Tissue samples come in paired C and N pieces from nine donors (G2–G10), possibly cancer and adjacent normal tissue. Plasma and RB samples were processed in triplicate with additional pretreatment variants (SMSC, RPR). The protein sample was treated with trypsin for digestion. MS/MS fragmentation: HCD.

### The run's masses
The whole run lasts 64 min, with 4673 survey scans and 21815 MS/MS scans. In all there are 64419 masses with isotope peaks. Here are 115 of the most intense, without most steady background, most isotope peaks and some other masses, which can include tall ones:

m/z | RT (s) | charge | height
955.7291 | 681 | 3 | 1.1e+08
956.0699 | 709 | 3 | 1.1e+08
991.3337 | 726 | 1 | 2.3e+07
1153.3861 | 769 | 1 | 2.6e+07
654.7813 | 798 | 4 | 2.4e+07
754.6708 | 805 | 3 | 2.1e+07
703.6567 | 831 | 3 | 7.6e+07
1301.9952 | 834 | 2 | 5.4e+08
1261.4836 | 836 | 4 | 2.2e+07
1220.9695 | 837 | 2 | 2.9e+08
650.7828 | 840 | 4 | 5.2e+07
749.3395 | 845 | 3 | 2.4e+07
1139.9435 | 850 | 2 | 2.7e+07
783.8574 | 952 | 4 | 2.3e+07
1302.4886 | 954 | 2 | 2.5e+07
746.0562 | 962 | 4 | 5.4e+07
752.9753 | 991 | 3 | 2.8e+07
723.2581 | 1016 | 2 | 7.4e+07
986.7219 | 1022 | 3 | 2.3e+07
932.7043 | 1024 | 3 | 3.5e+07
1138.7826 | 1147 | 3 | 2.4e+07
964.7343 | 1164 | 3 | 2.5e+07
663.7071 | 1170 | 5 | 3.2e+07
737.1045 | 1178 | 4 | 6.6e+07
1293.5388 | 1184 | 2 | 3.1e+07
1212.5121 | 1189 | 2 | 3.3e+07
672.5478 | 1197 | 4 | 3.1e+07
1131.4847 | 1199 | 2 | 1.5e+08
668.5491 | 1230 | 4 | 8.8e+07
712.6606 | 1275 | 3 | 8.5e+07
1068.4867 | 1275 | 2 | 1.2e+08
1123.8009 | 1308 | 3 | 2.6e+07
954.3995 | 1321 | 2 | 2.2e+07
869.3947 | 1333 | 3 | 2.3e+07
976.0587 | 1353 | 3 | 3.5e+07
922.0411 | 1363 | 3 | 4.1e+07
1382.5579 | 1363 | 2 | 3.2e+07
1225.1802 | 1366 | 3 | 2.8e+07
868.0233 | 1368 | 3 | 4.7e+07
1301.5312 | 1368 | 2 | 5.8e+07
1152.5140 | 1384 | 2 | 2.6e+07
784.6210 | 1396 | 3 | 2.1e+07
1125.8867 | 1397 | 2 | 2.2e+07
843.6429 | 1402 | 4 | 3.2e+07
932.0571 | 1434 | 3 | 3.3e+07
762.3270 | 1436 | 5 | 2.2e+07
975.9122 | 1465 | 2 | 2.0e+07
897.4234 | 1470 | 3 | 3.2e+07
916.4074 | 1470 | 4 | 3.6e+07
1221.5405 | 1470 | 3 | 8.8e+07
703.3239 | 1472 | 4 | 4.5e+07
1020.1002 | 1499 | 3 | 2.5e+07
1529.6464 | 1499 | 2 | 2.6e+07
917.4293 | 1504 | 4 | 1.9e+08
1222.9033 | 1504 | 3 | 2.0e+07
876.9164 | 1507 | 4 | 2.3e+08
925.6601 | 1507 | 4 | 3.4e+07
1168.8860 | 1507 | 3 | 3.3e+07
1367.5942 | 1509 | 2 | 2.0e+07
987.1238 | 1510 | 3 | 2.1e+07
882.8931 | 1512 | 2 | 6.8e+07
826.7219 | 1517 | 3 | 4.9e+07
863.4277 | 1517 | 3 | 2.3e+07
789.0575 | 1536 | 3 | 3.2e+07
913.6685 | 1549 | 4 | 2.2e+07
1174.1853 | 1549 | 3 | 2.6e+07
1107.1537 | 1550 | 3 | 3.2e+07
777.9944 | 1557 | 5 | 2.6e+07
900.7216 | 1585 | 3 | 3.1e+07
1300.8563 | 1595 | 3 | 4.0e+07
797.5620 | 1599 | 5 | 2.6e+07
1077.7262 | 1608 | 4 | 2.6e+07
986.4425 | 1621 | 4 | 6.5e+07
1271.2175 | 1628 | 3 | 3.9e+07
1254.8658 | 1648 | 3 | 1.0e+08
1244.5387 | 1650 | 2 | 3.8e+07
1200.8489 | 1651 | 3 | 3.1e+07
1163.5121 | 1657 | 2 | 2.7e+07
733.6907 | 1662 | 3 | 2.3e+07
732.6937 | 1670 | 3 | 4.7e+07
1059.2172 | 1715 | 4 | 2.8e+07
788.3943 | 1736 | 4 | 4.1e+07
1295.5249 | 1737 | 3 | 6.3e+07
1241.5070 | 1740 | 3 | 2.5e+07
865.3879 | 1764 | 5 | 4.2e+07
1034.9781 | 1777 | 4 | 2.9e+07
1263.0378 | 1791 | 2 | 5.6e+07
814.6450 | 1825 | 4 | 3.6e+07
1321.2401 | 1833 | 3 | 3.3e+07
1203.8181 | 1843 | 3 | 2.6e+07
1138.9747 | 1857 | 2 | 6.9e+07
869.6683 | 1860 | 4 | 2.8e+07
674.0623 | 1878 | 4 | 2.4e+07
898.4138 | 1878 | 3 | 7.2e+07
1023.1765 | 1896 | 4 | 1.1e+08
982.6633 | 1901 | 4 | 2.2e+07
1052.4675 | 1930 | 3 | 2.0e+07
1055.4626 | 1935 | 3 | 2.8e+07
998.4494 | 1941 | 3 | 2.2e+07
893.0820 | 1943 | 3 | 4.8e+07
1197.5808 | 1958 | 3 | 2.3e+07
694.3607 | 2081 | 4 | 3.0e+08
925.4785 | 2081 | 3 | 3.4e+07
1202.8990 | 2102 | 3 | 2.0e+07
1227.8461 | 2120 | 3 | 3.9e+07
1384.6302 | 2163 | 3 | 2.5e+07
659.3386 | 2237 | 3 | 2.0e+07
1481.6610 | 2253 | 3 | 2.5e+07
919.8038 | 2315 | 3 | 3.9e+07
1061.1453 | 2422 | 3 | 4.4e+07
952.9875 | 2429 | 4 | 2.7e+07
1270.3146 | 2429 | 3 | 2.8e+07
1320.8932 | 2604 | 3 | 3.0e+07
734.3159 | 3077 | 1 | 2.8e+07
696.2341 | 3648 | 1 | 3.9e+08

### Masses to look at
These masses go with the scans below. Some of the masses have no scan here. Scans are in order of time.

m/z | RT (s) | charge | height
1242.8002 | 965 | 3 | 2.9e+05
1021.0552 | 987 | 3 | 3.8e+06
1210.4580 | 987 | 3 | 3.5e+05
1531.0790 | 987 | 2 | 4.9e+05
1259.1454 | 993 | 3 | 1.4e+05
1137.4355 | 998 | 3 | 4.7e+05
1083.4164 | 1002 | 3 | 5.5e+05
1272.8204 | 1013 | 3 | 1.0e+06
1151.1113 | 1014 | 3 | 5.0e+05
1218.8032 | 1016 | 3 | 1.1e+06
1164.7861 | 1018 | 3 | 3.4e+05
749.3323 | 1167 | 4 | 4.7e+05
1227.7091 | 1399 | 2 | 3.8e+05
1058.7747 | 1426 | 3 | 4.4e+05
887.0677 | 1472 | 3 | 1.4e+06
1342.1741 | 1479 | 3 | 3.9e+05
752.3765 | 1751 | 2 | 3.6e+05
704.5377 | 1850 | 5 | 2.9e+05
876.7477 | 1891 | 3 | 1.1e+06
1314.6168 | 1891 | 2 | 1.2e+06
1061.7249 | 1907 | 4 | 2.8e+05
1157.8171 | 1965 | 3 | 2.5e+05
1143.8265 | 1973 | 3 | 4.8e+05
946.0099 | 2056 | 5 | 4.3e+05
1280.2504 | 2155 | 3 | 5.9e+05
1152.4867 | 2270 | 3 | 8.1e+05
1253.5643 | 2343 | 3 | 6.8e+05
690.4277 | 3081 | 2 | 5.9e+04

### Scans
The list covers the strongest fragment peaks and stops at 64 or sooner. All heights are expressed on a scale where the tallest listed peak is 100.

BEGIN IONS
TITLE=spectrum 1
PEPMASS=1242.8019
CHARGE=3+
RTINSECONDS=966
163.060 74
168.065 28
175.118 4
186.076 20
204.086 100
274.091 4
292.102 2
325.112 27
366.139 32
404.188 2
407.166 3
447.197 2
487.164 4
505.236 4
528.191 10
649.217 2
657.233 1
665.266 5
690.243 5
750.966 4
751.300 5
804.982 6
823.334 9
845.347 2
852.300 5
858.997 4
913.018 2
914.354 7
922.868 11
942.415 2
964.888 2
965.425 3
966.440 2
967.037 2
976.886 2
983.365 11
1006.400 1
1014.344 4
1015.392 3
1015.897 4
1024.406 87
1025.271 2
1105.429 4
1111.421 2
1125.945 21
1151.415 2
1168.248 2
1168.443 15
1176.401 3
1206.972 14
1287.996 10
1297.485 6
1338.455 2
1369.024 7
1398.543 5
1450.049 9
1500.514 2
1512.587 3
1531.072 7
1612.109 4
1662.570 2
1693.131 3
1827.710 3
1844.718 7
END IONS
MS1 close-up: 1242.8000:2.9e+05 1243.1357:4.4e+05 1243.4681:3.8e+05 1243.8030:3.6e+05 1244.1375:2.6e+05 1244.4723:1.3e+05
Peptide matches: {"FANNTEGQC(+57.02)GTC(+57.02)TNDR carrying about 1882 Da of N-glycan of unsettled composition": "90%"}
Interpreted peaks:
HexNAc oxonium: 204.086
Y1++: 1024.406
HexHexNAc oxonium: 366.139
HexNAc-2H2O oxonium: 168.065
Y2++: 1125.945
HexNAc-H2O oxonium: 186.076
y10: 1168.443
Y3++: 1206.972
Y0++: 922.868
y8: 983.365
Hex2HexNAc oxonium: 528.191
Y4++: 1287.996
y7: 823.334
Y0: 1844.718
Y5++: 1369.024
y11: 1297.485
Y3+++: 804.982
Y2+++ isotope: 751.300
y5: 665.266
y12: 1398.543
y4: 505.236
y1: 175.118
NeuAc-H2O oxonium: 274.091
Y4+++: 858.997
Y2+++: 750.966
y13: 1512.587
Y5+++: 913.018
b8-NH3: 845.347
NeuAc oxonium: 292.102
b4: 447.197
y3: 404.188
y9: 1111.421
y10-NH3: 1151.415
HexHexNAcNeuAc oxonium: 657.233

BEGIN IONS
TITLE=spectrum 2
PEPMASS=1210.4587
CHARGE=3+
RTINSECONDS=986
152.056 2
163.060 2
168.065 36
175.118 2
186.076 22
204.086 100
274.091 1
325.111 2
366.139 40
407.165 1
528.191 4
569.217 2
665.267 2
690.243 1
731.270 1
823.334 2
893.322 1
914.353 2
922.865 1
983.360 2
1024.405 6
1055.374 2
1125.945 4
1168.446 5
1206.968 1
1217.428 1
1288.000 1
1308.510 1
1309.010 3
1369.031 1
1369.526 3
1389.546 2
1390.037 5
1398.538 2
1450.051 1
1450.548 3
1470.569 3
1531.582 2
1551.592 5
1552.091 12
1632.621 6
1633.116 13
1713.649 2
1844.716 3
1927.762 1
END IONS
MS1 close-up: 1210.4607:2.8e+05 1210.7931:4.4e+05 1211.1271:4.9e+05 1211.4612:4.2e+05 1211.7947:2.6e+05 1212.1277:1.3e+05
Peptide matches: {"FAN(+1784.63)NTEGQC(+57.02)GTC(+57.02)TNDR": "90%"}
Interpreted peaks:
HexNAc oxonium: 204.086
HexHexNAc oxonium: 366.139
HexNAc-2H2O oxonium: 168.065
HexNAc-H2O oxonium: 186.076
Y1++: 1024.405
y10: 1168.446
Hex2HexNAc oxonium: 528.191
Y2++: 1125.945
Y0: 1844.716
Y5++ isotope: 1369.526
y1: 175.118
y8: 983.360
y5: 665.267
y7: 823.334
y12: 1398.538
Y0++: 922.865
Y3++: 1206.968
Y5++: 1369.031
Y4++: 1288.000

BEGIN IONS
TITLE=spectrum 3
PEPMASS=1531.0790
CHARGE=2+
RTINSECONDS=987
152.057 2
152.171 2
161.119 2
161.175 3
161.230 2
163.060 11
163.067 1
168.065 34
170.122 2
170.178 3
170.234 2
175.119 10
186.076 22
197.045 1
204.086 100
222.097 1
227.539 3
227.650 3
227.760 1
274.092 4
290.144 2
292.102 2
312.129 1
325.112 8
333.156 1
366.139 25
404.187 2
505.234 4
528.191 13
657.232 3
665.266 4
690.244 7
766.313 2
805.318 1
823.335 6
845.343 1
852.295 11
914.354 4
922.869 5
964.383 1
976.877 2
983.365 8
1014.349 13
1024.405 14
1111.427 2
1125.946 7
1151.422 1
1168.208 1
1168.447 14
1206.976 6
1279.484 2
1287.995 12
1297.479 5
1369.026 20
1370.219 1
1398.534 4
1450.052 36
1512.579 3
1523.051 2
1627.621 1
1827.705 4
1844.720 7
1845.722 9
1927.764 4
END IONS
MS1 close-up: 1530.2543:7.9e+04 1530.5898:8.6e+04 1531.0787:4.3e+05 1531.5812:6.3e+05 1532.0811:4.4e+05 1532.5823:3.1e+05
Peptide matches: {"FANNTEGQC(+57.02)GTC(+57.02)TNDR plus an N-glycan near 1216 Da; its composition is open": "90%"}
Interpreted peaks:
HexNAc oxonium: 204.086
HexNAc-2H2O oxonium: 168.065
HexHexNAc oxonium: 366.139
HexNAc-H2O oxonium: 186.076
Y5++: 1369.026
y10: 1168.447
Y1++: 1024.405
Hex2HexNAc oxonium: 528.191
Y4++: 1287.995
y1: 175.119
Y0 isotope: 1845.722
y8: 983.365
Y0: 1844.720
Y2++: 1125.946
y7: 823.335
Y3++: 1206.976
Y0++: 922.869
y11: 1297.479
y12: 1398.534
y4: 505.234
y5: 665.266
y13: 1512.579
y6: 766.313
y3: 404.187
y2: 290.144
y11-H2O: 1279.484
y9: 1111.427
b3: 333.156
b8-NH3: 845.343
y10-NH3: 1151.422
y7-H2O: 805.318

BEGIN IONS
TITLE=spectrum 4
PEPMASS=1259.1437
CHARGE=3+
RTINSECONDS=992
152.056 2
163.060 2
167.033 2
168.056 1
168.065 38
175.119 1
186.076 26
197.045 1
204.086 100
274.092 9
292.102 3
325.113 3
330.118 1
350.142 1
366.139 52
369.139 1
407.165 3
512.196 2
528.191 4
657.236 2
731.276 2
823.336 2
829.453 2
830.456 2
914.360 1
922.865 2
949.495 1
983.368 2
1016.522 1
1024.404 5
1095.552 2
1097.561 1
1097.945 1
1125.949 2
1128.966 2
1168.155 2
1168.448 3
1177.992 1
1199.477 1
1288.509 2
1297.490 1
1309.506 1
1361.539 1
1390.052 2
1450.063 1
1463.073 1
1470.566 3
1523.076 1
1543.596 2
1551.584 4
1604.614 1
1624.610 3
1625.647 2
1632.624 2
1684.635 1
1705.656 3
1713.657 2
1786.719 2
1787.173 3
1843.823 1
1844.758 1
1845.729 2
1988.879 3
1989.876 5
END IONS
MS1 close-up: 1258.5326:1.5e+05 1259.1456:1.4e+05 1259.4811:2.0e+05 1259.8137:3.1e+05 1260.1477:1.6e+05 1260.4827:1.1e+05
Peptide matches: {"FANNTEGQC(+57.02)GTC(+57.02)TNDR plus an N-glycan near 1931 Da; its composition is open": "90%"}
Interpreted peaks:
HexNAc oxonium: 204.086
HexHexNAc oxonium: 366.139
HexNAc-2H2O oxonium: 168.065
HexNAc-H2O oxonium: 186.076
Y1++: 1024.404
Hex2HexNAc oxonium: 528.191
y10: 1168.448
Y2++: 1125.949
Y0++: 922.865
HexHexNAcFuc oxonium: 512.196
y7: 823.336
y8: 983.368
y1: 175.119
y11: 1297.490

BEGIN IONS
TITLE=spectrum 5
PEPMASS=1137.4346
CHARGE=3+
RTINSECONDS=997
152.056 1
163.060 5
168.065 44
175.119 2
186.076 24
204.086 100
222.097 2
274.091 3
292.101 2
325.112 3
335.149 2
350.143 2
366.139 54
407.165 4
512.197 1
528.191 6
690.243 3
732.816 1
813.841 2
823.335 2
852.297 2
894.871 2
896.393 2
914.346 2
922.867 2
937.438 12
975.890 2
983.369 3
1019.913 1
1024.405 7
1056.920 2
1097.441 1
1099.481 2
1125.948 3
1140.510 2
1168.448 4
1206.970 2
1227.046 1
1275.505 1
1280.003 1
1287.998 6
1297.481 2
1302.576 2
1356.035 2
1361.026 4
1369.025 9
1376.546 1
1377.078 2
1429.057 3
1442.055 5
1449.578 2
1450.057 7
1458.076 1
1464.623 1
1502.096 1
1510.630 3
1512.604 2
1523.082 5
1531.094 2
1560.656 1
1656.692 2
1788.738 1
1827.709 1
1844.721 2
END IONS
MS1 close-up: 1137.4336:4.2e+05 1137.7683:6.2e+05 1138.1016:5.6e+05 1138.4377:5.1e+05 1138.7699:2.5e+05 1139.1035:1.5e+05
Peptide matches: {"FANNTEGQC(+57.02)GTC(+57.02)TNDR carrying about 1566 Da of N-glycan of unsettled composition": "90%"}
Interpreted peaks:
HexNAc oxonium: 204.086
HexHexNAc oxonium: 366.139
HexNAc-2H2O oxonium: 168.065
HexNAc-H2O oxonium: 186.076
Y5++: 1369.025
Y1++: 1024.405
Y4++: 1287.998
Hex2HexNAc oxonium: 528.191
y10: 1168.448
y8: 983.369
Y2++: 1125.948
Y3++: 1206.970
Y0: 1844.721
y1: 175.119
y7: 823.335
Y0++: 922.867
y11: 1297.481
Y1+Fuc++: 1097.441
HexHexNAcFuc oxonium: 512.197

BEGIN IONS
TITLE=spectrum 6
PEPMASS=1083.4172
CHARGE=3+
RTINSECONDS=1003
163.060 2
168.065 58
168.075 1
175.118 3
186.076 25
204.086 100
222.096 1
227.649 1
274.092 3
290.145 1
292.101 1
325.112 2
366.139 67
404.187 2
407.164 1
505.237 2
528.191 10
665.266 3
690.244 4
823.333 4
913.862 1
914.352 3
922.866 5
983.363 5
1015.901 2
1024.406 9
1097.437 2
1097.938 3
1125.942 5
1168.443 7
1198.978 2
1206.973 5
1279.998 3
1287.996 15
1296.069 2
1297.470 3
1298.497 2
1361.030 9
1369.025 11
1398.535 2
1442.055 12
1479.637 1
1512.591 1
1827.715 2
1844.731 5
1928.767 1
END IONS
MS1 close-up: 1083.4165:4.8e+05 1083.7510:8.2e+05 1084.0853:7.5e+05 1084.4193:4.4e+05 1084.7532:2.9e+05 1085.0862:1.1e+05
Peptide matches: {"FANNTEGQC(+57.02)GTC(+57.02)TNDR with an N-glycan of about 1404 Da, composition not settled": "90%"}
Interpreted peaks:
HexNAc oxonium: 204.086
HexHexNAc oxonium: 366.139
HexNAc-2H2O oxonium: 168.065
HexNAc-H2O oxonium: 186.076
Y4++: 1287.996
Y5++: 1369.025
Hex2HexNAc oxonium: 528.191
Y1++: 1024.406
y10: 1168.443
Y3++: 1206.973
Y2++: 1125.942
Y0++: 922.866
y8: 983.363
Y0: 1844.731
y7: 823.333
Y1+Fuc++ isotope: 1097.938
y5: 665.266
y1: 175.118
Y1+Fuc++: 1097.437
y12: 1398.535
y3: 404.187
y4: 505.237
Y2+Fuc++: 1198.978
y2: 290.145

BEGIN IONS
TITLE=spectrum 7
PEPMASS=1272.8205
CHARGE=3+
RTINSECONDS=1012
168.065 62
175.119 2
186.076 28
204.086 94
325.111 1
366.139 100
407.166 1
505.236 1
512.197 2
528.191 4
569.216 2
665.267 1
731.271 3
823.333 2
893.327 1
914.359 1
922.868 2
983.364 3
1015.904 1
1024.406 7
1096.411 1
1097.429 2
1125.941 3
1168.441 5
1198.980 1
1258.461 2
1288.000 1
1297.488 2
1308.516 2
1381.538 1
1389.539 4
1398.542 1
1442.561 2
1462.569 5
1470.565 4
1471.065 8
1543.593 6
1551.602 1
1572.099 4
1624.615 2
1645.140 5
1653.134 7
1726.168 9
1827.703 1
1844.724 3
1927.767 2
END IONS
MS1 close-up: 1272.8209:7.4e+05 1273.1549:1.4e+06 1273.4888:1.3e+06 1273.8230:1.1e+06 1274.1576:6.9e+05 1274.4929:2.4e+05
Peptide matches: {"FAN(+1971.72)NTEGQC(+57.02)GTC(+57.02)TNDR": "90%"}
Interpreted peaks:
HexHexNAc oxonium: 366.139
HexNAc oxonium: 204.086
HexNAc-2H2O oxonium: 168.065
HexNAc-H2O oxonium: 186.076
Y1++: 1024.406
y10: 1168.441
Hex2HexNAc oxonium: 528.191
Y0: 1844.724
Y2++: 1125.941
y8: 983.364
y7: 823.333
y1: 175.119
Y0++: 922.868
HexHexNAcFuc oxonium: 512.197
Y1+Fuc++: 1097.429
y11: 1297.488
y5: 665.267
y4: 505.236
Y2+Fuc++: 1198.980
Y4++: 1288.000
y12: 1398.542

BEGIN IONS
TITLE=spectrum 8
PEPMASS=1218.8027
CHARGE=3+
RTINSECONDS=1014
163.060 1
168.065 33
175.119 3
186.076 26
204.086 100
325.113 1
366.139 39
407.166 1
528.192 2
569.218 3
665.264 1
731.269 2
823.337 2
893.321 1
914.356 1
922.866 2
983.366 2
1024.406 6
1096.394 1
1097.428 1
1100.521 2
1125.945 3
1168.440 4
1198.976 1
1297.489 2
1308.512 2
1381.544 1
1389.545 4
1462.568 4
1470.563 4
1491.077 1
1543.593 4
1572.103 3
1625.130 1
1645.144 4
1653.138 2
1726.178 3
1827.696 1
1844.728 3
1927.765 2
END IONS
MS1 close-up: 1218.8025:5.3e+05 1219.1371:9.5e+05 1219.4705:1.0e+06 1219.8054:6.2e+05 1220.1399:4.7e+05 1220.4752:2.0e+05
Peptide matches: {"FAN(+1809.67)NTEGQC(+57.02)GTC(+57.02)TNDR": "90%"}
Interpreted peaks:
HexNAc oxonium: 204.086
HexHexNAc oxonium: 366.139
HexNAc-2H2O oxonium: 168.065
HexNAc-H2O oxonium: 186.076
Y1++: 1024.406
y10: 1168.440
Y0: 1844.728
Y2++: 1125.945
y1: 175.119
Y0++: 922.866
y8: 983.366
Hex2HexNAc oxonium: 528.192
y7: 823.337
y11: 1297.489
Y2+Fuc++: 1198.976
Y1+Fuc++: 1097.428
y5: 665.264
precursor++: 1827.696

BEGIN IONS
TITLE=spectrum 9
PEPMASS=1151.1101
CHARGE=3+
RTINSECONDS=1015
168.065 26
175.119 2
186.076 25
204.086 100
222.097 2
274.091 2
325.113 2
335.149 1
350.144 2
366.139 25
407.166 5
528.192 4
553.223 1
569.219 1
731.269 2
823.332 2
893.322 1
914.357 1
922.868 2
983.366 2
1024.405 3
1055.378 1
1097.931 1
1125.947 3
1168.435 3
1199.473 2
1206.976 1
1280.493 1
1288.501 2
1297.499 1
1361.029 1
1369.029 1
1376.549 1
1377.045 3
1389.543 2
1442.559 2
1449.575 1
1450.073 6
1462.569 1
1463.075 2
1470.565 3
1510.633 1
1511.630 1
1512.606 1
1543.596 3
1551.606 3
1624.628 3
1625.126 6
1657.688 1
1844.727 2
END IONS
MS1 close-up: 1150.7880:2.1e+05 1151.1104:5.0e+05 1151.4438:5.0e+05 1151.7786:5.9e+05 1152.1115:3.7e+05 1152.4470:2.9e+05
Peptide matches: {"FANNTEGQC(+57.02)GTC(+57.02)TNDR carrying about 1607 Da of N-glycan of unsettled composition": "90%"}
Interpreted peaks:
HexNAc oxonium: 204.086
HexNAc-2H2O oxonium: 168.065
HexNAc-H2O oxonium: 186.076
HexHexNAc oxonium: 366.139
Hex2HexNAc oxonium: 528.192
y10: 1168.435
Y1++: 1024.405
Y2++: 1125.947
y1: 175.119
Y0: 1844.727
y8: 983.366
Y0++: 922.868
y7: 823.332
y13: 1512.606
Y5++: 1369.029
Y3++: 1206.976
y11: 1297.499

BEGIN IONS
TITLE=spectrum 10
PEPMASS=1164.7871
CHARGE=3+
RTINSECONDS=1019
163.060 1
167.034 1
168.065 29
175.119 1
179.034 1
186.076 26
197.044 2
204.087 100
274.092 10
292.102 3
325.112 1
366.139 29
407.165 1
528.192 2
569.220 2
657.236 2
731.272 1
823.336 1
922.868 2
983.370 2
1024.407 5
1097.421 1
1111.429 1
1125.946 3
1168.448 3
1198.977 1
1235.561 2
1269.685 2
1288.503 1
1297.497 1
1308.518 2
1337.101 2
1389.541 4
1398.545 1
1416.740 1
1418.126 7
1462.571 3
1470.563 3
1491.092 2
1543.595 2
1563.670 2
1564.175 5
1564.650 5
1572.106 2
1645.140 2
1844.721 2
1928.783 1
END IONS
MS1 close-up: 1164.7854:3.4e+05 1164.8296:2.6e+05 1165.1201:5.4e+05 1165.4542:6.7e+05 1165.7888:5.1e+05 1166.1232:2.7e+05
Peptide matches: {"FANNTEGQC(+57.02)GTC(+57.02)TNDR carrying about 1648 Da of N-glycan of unsettled composition": "90%"}
Interpreted peaks:
HexNAc oxonium: 204.087
HexNAc-2H2O oxonium: 168.065
HexHexNAc oxonium: 366.139
HexNAc-H2O oxonium: 186.076
Y1++: 1024.407
y10: 1168.448
Y2++: 1125.946
Y0: 1844.721
Y0++: 922.868
Hex2HexNAc oxonium: 528.192
y8: 983.370
y1: 175.119
y7: 823.336
Y2+Fuc++: 1198.977
y12: 1398.545
y9: 1111.429
y11: 1297.497

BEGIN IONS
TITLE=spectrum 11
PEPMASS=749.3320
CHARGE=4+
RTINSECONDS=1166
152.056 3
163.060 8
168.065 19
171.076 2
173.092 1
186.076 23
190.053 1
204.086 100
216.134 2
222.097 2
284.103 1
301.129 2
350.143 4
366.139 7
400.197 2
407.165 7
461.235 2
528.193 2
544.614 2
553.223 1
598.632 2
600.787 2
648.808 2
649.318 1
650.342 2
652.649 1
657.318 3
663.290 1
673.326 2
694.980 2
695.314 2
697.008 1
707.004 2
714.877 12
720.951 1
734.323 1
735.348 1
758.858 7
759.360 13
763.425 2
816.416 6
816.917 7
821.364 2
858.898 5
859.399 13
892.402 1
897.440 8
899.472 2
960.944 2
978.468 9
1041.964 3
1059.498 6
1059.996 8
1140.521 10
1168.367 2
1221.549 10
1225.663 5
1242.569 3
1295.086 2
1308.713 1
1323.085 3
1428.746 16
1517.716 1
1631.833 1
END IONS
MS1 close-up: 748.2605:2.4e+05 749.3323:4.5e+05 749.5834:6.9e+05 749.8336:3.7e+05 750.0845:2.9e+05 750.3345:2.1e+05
Peptide matches: {"YHVLHINTTK, glycosylated (about 1769 Da of glycan, composition uncertain)": "90%"}
Interpreted peaks:
HexNAc oxonium: 204.086
HexNAc-H2O oxonium: 186.076
HexNAc-2H2O oxonium: 168.065
Y1: 1428.746
Y1++: 714.877
Y4++: 978.468
Y5++ isotope: 1059.996
Y3++: 897.440
Y2++ isotope: 816.917
HexHexNAc oxonium: 366.139
Y2++: 816.416
Y5++: 1059.498
Y0: 1225.663
b3: 400.197
b6: 763.425
b2: 301.129
Y3+++: 598.632
Hex2HexNAc oxonium: 528.193
b5: 650.342
Y2+++: 544.614
Y4+++: 652.649
Y2: 1631.833

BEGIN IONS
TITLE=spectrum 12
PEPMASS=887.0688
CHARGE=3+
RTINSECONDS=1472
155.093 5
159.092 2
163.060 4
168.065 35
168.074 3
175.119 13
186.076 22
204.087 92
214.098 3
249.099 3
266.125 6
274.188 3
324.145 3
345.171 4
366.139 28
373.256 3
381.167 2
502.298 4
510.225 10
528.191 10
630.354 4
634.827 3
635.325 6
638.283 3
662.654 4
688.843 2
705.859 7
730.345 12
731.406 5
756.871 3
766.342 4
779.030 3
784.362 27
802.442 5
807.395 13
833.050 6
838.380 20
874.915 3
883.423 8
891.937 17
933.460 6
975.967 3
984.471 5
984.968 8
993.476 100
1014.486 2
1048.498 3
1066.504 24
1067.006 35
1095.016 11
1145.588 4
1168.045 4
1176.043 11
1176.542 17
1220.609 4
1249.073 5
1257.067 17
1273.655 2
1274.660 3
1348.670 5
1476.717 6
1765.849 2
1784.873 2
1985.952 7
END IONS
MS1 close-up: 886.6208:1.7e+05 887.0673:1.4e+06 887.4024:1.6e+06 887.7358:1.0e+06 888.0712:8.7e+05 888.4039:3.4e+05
Peptide matches: {"WWHQQTN(+876.32)ATQEVVR": "90%"}
Interpreted peaks:
Y1++: 993.476
HexNAc oxonium: 204.087
HexNAc-2H2O oxonium: 168.065
Y1+Fuc++ isotope: 1067.006
HexHexNAc oxonium: 366.139
Y3+++: 784.362
Y1+Fuc++: 1066.504
HexNAc-H2O oxonium: 186.076
Y4+++: 838.380
Y4++: 1257.067
Y3++ isotope: 1176.542
Y0++: 891.937
y1: 175.119
Y2+++: 730.345
Y2++: 1095.016
Y3++: 1176.043
b3: 510.225
Hex2HexNAc oxonium: 528.191
Y1: 1985.952
y12++: 705.859
int(HQ): 266.125
y7: 802.442
y6: 731.406
y10: 1145.588
Y1+++: 662.654
y5: 630.354
a2: 345.171
y4: 502.298
Y2+Fuc++: 1168.045
b5: 766.342
y3: 373.256
Y2+Fuc+++: 779.030
y11 isotope: 1274.660
y2: 274.188
b4: 638.283
int(WH): 324.145
Imm-W: 159.092
y11: 1273.655

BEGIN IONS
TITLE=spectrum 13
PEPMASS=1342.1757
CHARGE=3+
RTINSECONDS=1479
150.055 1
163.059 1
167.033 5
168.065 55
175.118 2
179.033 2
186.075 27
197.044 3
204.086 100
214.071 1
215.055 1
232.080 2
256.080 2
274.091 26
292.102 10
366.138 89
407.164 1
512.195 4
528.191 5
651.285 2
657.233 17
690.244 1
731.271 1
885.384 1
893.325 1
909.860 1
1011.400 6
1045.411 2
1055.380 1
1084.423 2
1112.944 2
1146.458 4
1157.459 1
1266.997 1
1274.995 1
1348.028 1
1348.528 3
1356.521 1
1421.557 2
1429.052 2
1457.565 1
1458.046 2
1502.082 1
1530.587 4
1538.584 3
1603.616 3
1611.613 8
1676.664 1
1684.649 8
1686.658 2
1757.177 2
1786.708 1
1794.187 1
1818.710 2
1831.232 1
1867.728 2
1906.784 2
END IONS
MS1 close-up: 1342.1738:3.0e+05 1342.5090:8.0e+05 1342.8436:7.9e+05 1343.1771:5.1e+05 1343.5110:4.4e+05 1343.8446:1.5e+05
Peptide matches: {"DPC(+57.02)SNVTC(+57.02)SFGSTC(+57.02)AR plus an N-glycan near 2206 Da; its composition is open": "90%"}
Interpreted peaks:
HexNAc oxonium: 204.086
HexHexNAc oxonium: 366.138
HexNAc-2H2O oxonium: 168.065
HexNAc-H2O oxonium: 186.075
NeuAc-H2O oxonium: 274.091
HexHexNAcNeuAc oxonium: 657.233
NeuAc oxonium: 292.102
Y1++: 1011.400
Hex2HexNAc oxonium: 528.191
HexHexNAcFuc oxonium: 512.195
y10: 1146.458
y9: 1045.411
Y0: 1818.710
Y1+Fuc++: 1084.423
y6: 651.285
y1: 175.118
Y2++: 1112.944
y15-NH3: 1686.658
Y0++: 909.860
y8: 885.384
Y4++: 1274.995

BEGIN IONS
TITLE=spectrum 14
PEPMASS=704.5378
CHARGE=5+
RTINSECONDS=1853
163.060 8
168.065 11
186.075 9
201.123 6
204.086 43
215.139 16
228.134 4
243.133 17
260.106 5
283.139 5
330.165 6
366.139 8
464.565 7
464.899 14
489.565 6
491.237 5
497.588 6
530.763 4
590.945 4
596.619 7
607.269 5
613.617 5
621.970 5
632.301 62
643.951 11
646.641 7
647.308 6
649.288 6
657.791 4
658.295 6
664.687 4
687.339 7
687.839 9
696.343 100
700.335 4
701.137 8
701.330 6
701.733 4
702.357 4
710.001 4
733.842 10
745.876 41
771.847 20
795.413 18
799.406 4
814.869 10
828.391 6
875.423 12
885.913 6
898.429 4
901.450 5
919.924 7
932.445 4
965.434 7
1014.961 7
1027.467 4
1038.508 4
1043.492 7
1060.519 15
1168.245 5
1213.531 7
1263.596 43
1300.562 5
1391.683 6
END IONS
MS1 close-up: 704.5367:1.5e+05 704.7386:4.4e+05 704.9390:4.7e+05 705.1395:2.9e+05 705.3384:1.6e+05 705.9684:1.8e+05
Peptide matches: {"IESSSSHVAEGETLDLNC(+57.02)VVPGQAHAQVTW(+31.99)HK": "35%"}
Interpreted peaks:
y12++: 696.343
y13++: 745.876
b15++: 771.847
y14++: 795.413
b2: 243.133
a2: 215.139
y15++: 875.423
y12-H2O++ isotope: 687.839
precursor-NH3^5: 701.137
b18++: 965.434
y12+++: 464.565
b19++: 1014.961
b12: 1213.531
y12-H2O++: 687.339
y13+++: 497.588
b13++ isotope: 658.295
b16++: 828.391
int(VT): 201.123
y12: 1391.683
b3: 330.165
y16+++: 621.970
b12++: 607.269
int(PGQAH): 491.237
int(PGQ): 283.139
y7: 901.450
int(C(+57.02)V): 260.106
y16++: 932.445
b10: 1027.467
int(LN): 228.134
y8: 1038.508
b13++: 657.791
b9: 898.429
y5: 702.357

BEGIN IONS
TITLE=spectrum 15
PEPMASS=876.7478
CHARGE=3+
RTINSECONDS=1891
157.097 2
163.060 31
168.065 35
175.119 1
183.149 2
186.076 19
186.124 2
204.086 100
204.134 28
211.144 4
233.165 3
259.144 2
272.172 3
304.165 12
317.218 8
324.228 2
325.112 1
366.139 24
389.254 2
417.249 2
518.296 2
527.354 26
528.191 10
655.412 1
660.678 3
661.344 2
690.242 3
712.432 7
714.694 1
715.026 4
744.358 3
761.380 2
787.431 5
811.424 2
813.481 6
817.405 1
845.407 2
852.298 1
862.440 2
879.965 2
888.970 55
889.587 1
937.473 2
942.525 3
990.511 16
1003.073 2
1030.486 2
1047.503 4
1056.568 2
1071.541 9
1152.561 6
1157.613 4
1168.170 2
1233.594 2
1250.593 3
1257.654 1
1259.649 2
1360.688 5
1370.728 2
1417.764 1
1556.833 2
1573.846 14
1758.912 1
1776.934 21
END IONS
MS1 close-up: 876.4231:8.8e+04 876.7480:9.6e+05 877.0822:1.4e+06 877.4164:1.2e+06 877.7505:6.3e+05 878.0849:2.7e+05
Peptide matches: {"GVFITN(+1054.37)ETGQPLIGK": "90%"}
Interpreted peaks:
HexNAc oxonium: 204.086
Y1++: 888.970
HexNAc-2H2O oxonium: 168.065
y2: 204.134
y5: 527.354
HexHexNAc oxonium: 366.139
Y1: 1776.934
HexNAc-H2O oxonium: 186.076
Y2++: 990.511
Y0: 1573.846
b3: 304.165
Hex2HexNAc oxonium: 528.191
Y3++: 1071.541
y3: 317.218
y7: 712.432
Y4++: 1152.561
y8: 813.481
Y0++: 787.431
int(PL): 211.144
y11: 1157.613
b10: 1047.503
y9: 942.525
Y2+++: 660.678
b7-NH3: 744.358
b4: 417.249
b5: 518.296
b10-NH3: 1030.486
y10: 1056.568
int(PLI): 324.228
b13: 1370.728
b7: 761.380
b8-NH3: 845.407
a4: 389.254
int(PL-CO): 183.149
Y5++: 1233.594
y2-H2O: 186.124
b2: 157.097
y6: 655.412
b12: 1257.654
y13: 1417.764
Y3+++: 714.694

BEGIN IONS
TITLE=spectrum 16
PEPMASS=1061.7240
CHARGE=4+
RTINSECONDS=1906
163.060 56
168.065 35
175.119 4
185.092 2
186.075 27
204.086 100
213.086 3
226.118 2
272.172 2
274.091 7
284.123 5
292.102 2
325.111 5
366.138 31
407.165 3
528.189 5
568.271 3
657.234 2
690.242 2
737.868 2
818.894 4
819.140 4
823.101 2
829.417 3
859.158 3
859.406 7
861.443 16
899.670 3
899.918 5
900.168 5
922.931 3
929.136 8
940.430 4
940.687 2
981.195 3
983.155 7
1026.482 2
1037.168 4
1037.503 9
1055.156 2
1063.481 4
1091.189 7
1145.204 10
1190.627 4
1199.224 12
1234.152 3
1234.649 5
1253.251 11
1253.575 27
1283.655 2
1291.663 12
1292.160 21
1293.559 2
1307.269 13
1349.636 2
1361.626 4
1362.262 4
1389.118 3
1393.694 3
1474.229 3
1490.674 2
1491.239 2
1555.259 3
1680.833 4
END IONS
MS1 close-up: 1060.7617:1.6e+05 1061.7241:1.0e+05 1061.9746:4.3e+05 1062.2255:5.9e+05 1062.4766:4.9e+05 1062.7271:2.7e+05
Peptide matches: not identified

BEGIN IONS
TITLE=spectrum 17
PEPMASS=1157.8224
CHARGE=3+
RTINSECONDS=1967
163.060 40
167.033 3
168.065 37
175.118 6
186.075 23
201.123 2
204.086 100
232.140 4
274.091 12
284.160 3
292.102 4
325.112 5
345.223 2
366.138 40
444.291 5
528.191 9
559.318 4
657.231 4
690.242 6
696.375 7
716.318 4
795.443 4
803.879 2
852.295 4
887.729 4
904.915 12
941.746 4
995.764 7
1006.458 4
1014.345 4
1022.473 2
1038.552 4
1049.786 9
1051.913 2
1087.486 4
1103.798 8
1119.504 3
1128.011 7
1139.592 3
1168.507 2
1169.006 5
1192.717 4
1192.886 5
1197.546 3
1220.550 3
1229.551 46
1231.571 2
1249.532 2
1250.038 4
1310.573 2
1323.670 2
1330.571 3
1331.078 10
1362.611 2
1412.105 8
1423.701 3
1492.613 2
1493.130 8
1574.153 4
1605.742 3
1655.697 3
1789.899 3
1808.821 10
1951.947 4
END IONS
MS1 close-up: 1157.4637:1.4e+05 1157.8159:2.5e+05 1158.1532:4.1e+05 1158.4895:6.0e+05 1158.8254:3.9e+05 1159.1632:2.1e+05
Peptide matches: {"VTTYC(+57.02)NETM(+15.99)TGWVHDVLGR with an N-glycan of about 1216 Da, composition not settled": "90%"}
Interpreted peaks:
HexNAc oxonium: 204.086
Y1++: 1229.551
HexHexNAc oxonium: 366.138
HexNAc-2H2O oxonium: 168.065
HexNAc-H2O oxonium: 186.075
Y2++: 1331.078
Hex2HexNAc oxonium: 528.191
Y5+++: 1049.786
Y4++: 1493.130
Y3++: 1412.105
Y4+++: 995.764
y6: 696.375
Y0++: 1128.011
y1: 175.118
y4: 444.291
Y2+++: 887.729
y5: 559.318
y9: 1038.552
y2: 232.140
Y3+++: 941.746
y7: 795.443
b3-H2O: 284.160
y10: 1139.592
y3: 345.223
y12-CH4SO: 1323.670
b2: 201.123

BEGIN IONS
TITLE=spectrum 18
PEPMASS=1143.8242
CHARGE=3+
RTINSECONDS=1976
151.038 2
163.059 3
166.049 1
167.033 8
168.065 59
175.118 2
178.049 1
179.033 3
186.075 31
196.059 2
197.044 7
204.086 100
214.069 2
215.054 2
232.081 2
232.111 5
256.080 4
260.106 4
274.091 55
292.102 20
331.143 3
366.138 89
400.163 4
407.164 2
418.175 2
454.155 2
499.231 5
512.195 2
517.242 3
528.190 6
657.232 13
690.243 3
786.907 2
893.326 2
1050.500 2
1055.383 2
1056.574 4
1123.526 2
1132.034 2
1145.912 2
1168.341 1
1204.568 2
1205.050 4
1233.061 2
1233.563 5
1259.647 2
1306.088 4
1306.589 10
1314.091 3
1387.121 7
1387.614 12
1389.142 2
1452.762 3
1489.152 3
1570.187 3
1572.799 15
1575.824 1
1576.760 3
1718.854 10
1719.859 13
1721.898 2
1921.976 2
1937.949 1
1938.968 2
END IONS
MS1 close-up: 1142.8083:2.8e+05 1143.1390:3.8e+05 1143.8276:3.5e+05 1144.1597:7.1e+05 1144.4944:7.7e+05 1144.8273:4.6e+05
Peptide matches: {"C(+57.02)VASVPSIPGLN(+2059.73)R": "90%"}
Interpreted peaks:
HexNAc oxonium: 204.086
HexHexNAc oxonium: 366.138
HexNAc-2H2O oxonium: 168.065
NeuAc-H2O oxonium: 274.091
HexNAc-H2O oxonium: 186.075
NeuAc oxonium: 292.102
Y1: 1572.799
HexHexNAcNeuAc oxonium: 657.232
Y1+Fuc isotope: 1719.859
Y1+Fuc: 1718.854
Hex2HexNAc oxonium: 528.190
b5-H2O: 499.231
a2: 232.111
b4-H2O: 400.163
b2: 260.106
b3: 331.143
b5: 517.242
HexHexNAcFuc oxonium: 512.195
Y4++: 1050.500
y1: 175.118
Y1++: 786.907
b4: 418.175

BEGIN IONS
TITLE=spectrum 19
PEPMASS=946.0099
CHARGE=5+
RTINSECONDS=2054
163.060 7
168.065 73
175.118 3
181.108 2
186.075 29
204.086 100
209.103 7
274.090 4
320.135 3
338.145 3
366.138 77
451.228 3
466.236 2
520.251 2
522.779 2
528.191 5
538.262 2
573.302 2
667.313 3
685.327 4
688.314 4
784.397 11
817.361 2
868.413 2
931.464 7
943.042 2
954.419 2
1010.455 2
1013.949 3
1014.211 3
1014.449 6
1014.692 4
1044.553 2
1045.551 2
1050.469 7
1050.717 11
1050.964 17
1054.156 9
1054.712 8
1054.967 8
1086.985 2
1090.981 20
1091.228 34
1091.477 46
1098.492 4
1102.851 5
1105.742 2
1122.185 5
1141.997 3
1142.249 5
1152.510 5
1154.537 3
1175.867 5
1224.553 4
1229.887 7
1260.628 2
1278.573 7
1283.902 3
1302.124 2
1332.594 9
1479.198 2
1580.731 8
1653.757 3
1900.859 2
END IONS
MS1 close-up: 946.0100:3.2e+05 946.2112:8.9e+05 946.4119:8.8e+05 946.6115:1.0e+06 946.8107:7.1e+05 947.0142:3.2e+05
Peptide matches: {"HAELSFVFLTDGVTGNDSLHESAHSMR, glycosylated (about 1769 Da of glycan, composition uncertain)": "90%"}
Interpreted peaks:
HexNAc oxonium: 204.086
HexHexNAc oxonium: 366.138
HexNAc-2H2O oxonium: 168.065
HexNAc-H2O oxonium: 186.075
b7: 784.397
Y1+++: 1054.156
Y1++: 1580.731
b8: 931.464
b2: 209.103
Y4+++: 1229.887
y9-NH3: 1050.469
Y3+++: 1175.867
Hex2HexNAc oxonium: 528.191
Y1+Fuc+++: 1102.851
b6: 685.327
y6: 688.314
b3-H2O: 320.135
y1: 175.118
b3: 338.145
Y5+++: 1283.902
b6-H2O: 667.313
b4: 451.228
y10: 1154.537
Y1+Fuc++: 1653.757
b11: 1260.628
y7: 817.361
y8: 954.419
b5: 538.262
Y0++: 1479.198
a2: 181.108
b9++: 522.779
b5-H2O: 520.251
b8++: 466.236
b9 isotope: 1045.551
b10++: 573.302
b9: 1044.553

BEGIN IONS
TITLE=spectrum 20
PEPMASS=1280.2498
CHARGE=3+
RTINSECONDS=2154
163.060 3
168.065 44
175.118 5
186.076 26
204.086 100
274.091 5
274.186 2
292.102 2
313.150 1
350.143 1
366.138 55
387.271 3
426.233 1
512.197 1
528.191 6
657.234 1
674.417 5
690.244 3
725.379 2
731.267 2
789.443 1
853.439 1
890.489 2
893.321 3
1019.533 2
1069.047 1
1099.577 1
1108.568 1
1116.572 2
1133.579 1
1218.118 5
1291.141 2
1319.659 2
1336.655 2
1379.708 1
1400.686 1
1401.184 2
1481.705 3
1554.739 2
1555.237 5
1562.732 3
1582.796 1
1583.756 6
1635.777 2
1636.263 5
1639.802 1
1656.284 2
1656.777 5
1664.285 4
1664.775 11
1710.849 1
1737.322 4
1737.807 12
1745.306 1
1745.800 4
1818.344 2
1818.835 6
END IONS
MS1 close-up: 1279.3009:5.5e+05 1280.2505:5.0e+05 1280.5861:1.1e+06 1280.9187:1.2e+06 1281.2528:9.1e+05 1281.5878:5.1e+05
Peptide matches: {"LDAPTNLQFVNETDSTVLVR, glycosylated (about 1607 Da of glycan, composition uncertain)": "90%"}
Interpreted peaks:
HexNAc oxonium: 204.086
HexHexNAc oxonium: 366.138
HexNAc-2H2O oxonium: 168.065
HexNAc-H2O oxonium: 186.076
Hex2HexNAc oxonium: 528.191
Y1++: 1218.118
y6: 674.417
y1: 175.118
Y4++: 1481.705
Y5++: 1562.732
y3: 387.271
Y3++ isotope: 1401.184
Y1+Fuc++: 1291.141
y8: 890.489
y2: 274.186
b7: 725.379
Y2++: 1319.659
y9: 1019.533
b8: 853.439
int(PTN): 313.150
HexHexNAcFuc oxonium: 512.197
y10: 1133.579
y7: 789.443
b10: 1099.577
y12: 1379.708
Y3++: 1400.686
int(PTNL): 426.233

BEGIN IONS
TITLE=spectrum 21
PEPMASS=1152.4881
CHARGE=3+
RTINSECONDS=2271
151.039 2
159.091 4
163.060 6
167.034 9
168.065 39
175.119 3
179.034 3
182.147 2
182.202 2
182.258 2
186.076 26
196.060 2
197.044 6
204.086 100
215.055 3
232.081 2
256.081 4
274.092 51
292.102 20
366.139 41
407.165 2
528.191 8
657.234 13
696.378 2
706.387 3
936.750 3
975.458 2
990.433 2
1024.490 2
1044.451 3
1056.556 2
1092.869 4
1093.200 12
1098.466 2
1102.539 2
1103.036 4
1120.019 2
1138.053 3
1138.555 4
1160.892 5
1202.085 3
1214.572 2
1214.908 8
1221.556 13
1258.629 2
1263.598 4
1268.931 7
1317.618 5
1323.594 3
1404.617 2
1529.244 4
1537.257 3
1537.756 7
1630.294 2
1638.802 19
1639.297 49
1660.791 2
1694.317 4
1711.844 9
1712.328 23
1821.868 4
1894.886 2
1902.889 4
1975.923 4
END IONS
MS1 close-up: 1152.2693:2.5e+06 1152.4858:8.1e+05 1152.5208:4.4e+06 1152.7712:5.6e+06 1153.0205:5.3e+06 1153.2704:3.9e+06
Peptide matches: no reliable match

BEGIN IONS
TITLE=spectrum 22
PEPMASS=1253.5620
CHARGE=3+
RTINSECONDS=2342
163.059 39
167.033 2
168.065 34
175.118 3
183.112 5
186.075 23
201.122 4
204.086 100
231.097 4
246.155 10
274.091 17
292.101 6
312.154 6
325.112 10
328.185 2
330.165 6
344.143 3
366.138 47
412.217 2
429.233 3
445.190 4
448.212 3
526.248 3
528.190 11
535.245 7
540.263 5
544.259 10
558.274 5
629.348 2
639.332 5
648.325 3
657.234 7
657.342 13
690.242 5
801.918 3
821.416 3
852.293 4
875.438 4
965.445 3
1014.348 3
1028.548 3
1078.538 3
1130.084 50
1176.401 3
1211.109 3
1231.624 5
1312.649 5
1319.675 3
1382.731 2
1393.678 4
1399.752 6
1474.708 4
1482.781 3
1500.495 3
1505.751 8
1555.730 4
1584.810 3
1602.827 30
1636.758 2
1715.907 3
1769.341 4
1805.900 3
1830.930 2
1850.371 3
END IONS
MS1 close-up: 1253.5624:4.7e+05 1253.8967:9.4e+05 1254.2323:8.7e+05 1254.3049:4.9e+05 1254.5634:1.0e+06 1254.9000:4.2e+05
Peptide matches: {"VTEVDIPSVQILNLSSDAR with an N-glycan of about 1703 Da, composition not settled": "90%"}
Interpreted peaks:
HexNAc oxonium: 204.086
Y1++: 1130.084
HexHexNAc oxonium: 366.138
HexNAc-2H2O oxonium: 168.065
HexNAc-H2O oxonium: 186.075
b6: 657.342
Hex2HexNAc oxonium: 528.190
b5: 544.259
y2: 246.155
y5: 535.245
y13: 1399.752
b3-H2O: 312.154
b3: 330.165
b2-H2O: 183.112
b6-H2O: 639.332
Y2++: 1231.624
Y3++: 1312.649
b2: 201.122
int(TEVD): 445.190
Y4++: 1393.678
int(TE): 231.097
Y3+++: 875.438
Y5++: 1474.708
y6: 648.325
y4: 448.212
Y0++: 1028.548
b4: 429.233
int(EVD): 344.143
Y2+++: 821.416
y1: 175.118
b5-H2O: 526.248
y13-NH3: 1382.731
int(PSVQ): 412.217
int(VDI): 328.185
a6: 629.348

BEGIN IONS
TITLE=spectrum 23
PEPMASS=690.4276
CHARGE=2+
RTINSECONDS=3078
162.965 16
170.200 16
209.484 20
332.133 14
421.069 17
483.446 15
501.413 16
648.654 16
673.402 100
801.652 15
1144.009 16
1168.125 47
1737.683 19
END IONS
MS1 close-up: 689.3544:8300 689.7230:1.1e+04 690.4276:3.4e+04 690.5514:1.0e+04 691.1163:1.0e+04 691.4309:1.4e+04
Peptide matches: {"IPAKLSPTQLRR": "60%"}
Interpreted peaks:
y5: 673.402

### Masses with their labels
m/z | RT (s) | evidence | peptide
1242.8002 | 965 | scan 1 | FANNTEGQC(+57.02)GTC(+57.02)TNDR plus an N-glycan near 1882 Da; its composition is open
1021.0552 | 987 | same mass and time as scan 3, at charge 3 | FANNTEGQC(+57.02)GTC(+57.02)TNDR carrying about 1216 Da of N-glycan of unsettled composition
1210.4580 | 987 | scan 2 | FAN(+1784.63)NTEGQC(+57.02)GTC(+57.02)TNDR
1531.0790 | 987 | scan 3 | FANNTEGQC(+57.02)GTC(+57.02)TNDR plus an N-glycan near 1216 Da; its composition is open
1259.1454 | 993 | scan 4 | FANNTEGQC(+57.02)GTC(+57.02)TNDR, glycosylated (about 1931 Da of glycan, composition uncertain)
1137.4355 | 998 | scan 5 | FANNTEGQC(+57.02)GTC(+57.02)TNDR, glycosylated (about 1566 Da of glycan, composition uncertain)
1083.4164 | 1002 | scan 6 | FANNTEGQC(+57.02)GTC(+57.02)TNDR plus an N-glycan near 1404 Da; its composition is open
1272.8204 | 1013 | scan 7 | FAN(+1971.72)NTEGQC(+57.02)GTC(+57.02)TNDR
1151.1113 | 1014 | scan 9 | FANNTEGQC(+57.02)GTC(+57.02)TNDR plus an N-glycan near 1607 Da; its composition is open
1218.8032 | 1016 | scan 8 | FAN(+1809.67)NTEGQC(+57.02)GTC(+57.02)TNDR
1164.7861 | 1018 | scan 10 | FANNTEGQC(+57.02)GTC(+57.02)TNDR plus an N-glycan near 1648 Da; its composition is open
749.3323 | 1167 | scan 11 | YHVLHINTTK with an N-glycan of about 1769 Da, composition not settled
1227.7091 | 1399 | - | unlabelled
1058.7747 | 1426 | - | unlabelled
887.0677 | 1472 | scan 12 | WWHQQTN(+876.32)ATQEVVR
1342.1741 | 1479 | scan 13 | DPC(+57.02)SNVTC(+57.02)SFGSTC(+57.02)AR, glycosylated (about 2206 Da of glycan, composition uncertain)
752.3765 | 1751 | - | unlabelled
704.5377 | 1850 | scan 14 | IESSSSHVAEGETLDLNC(+57.02)VVPGQAHAQVTW(+31.99)HK (only a guess)
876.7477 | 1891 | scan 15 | GVFITN(+1054.37)ETGQPLIGK
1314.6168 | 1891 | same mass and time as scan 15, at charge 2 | GVFITN(+1054.37)ETGQPLIGK
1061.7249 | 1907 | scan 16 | unlabelled
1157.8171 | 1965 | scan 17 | VTTYC(+57.02)NETM(+15.99)TGWVHDVLGR with an N-glycan of about 1216 Da, composition not settled
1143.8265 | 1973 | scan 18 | C(+57.02)VASVPSIPGLN(+2059.73)R
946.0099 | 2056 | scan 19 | HAELSFVFLTDGVTGNDSLHESAHSMR, glycosylated (about 1769 Da of glycan, composition uncertain)
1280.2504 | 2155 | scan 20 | LDAPTNLQFVNETDSTVLVR carrying about 1607 Da of N-glycan of unsettled composition
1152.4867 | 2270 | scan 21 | unlabelled
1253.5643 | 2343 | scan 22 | VTEVDIPSVQILNLSSDAR, glycosylated (about 1703 Da of glycan, composition uncertain)
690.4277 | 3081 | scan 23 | IPAKLSPTQLRR (uncertain)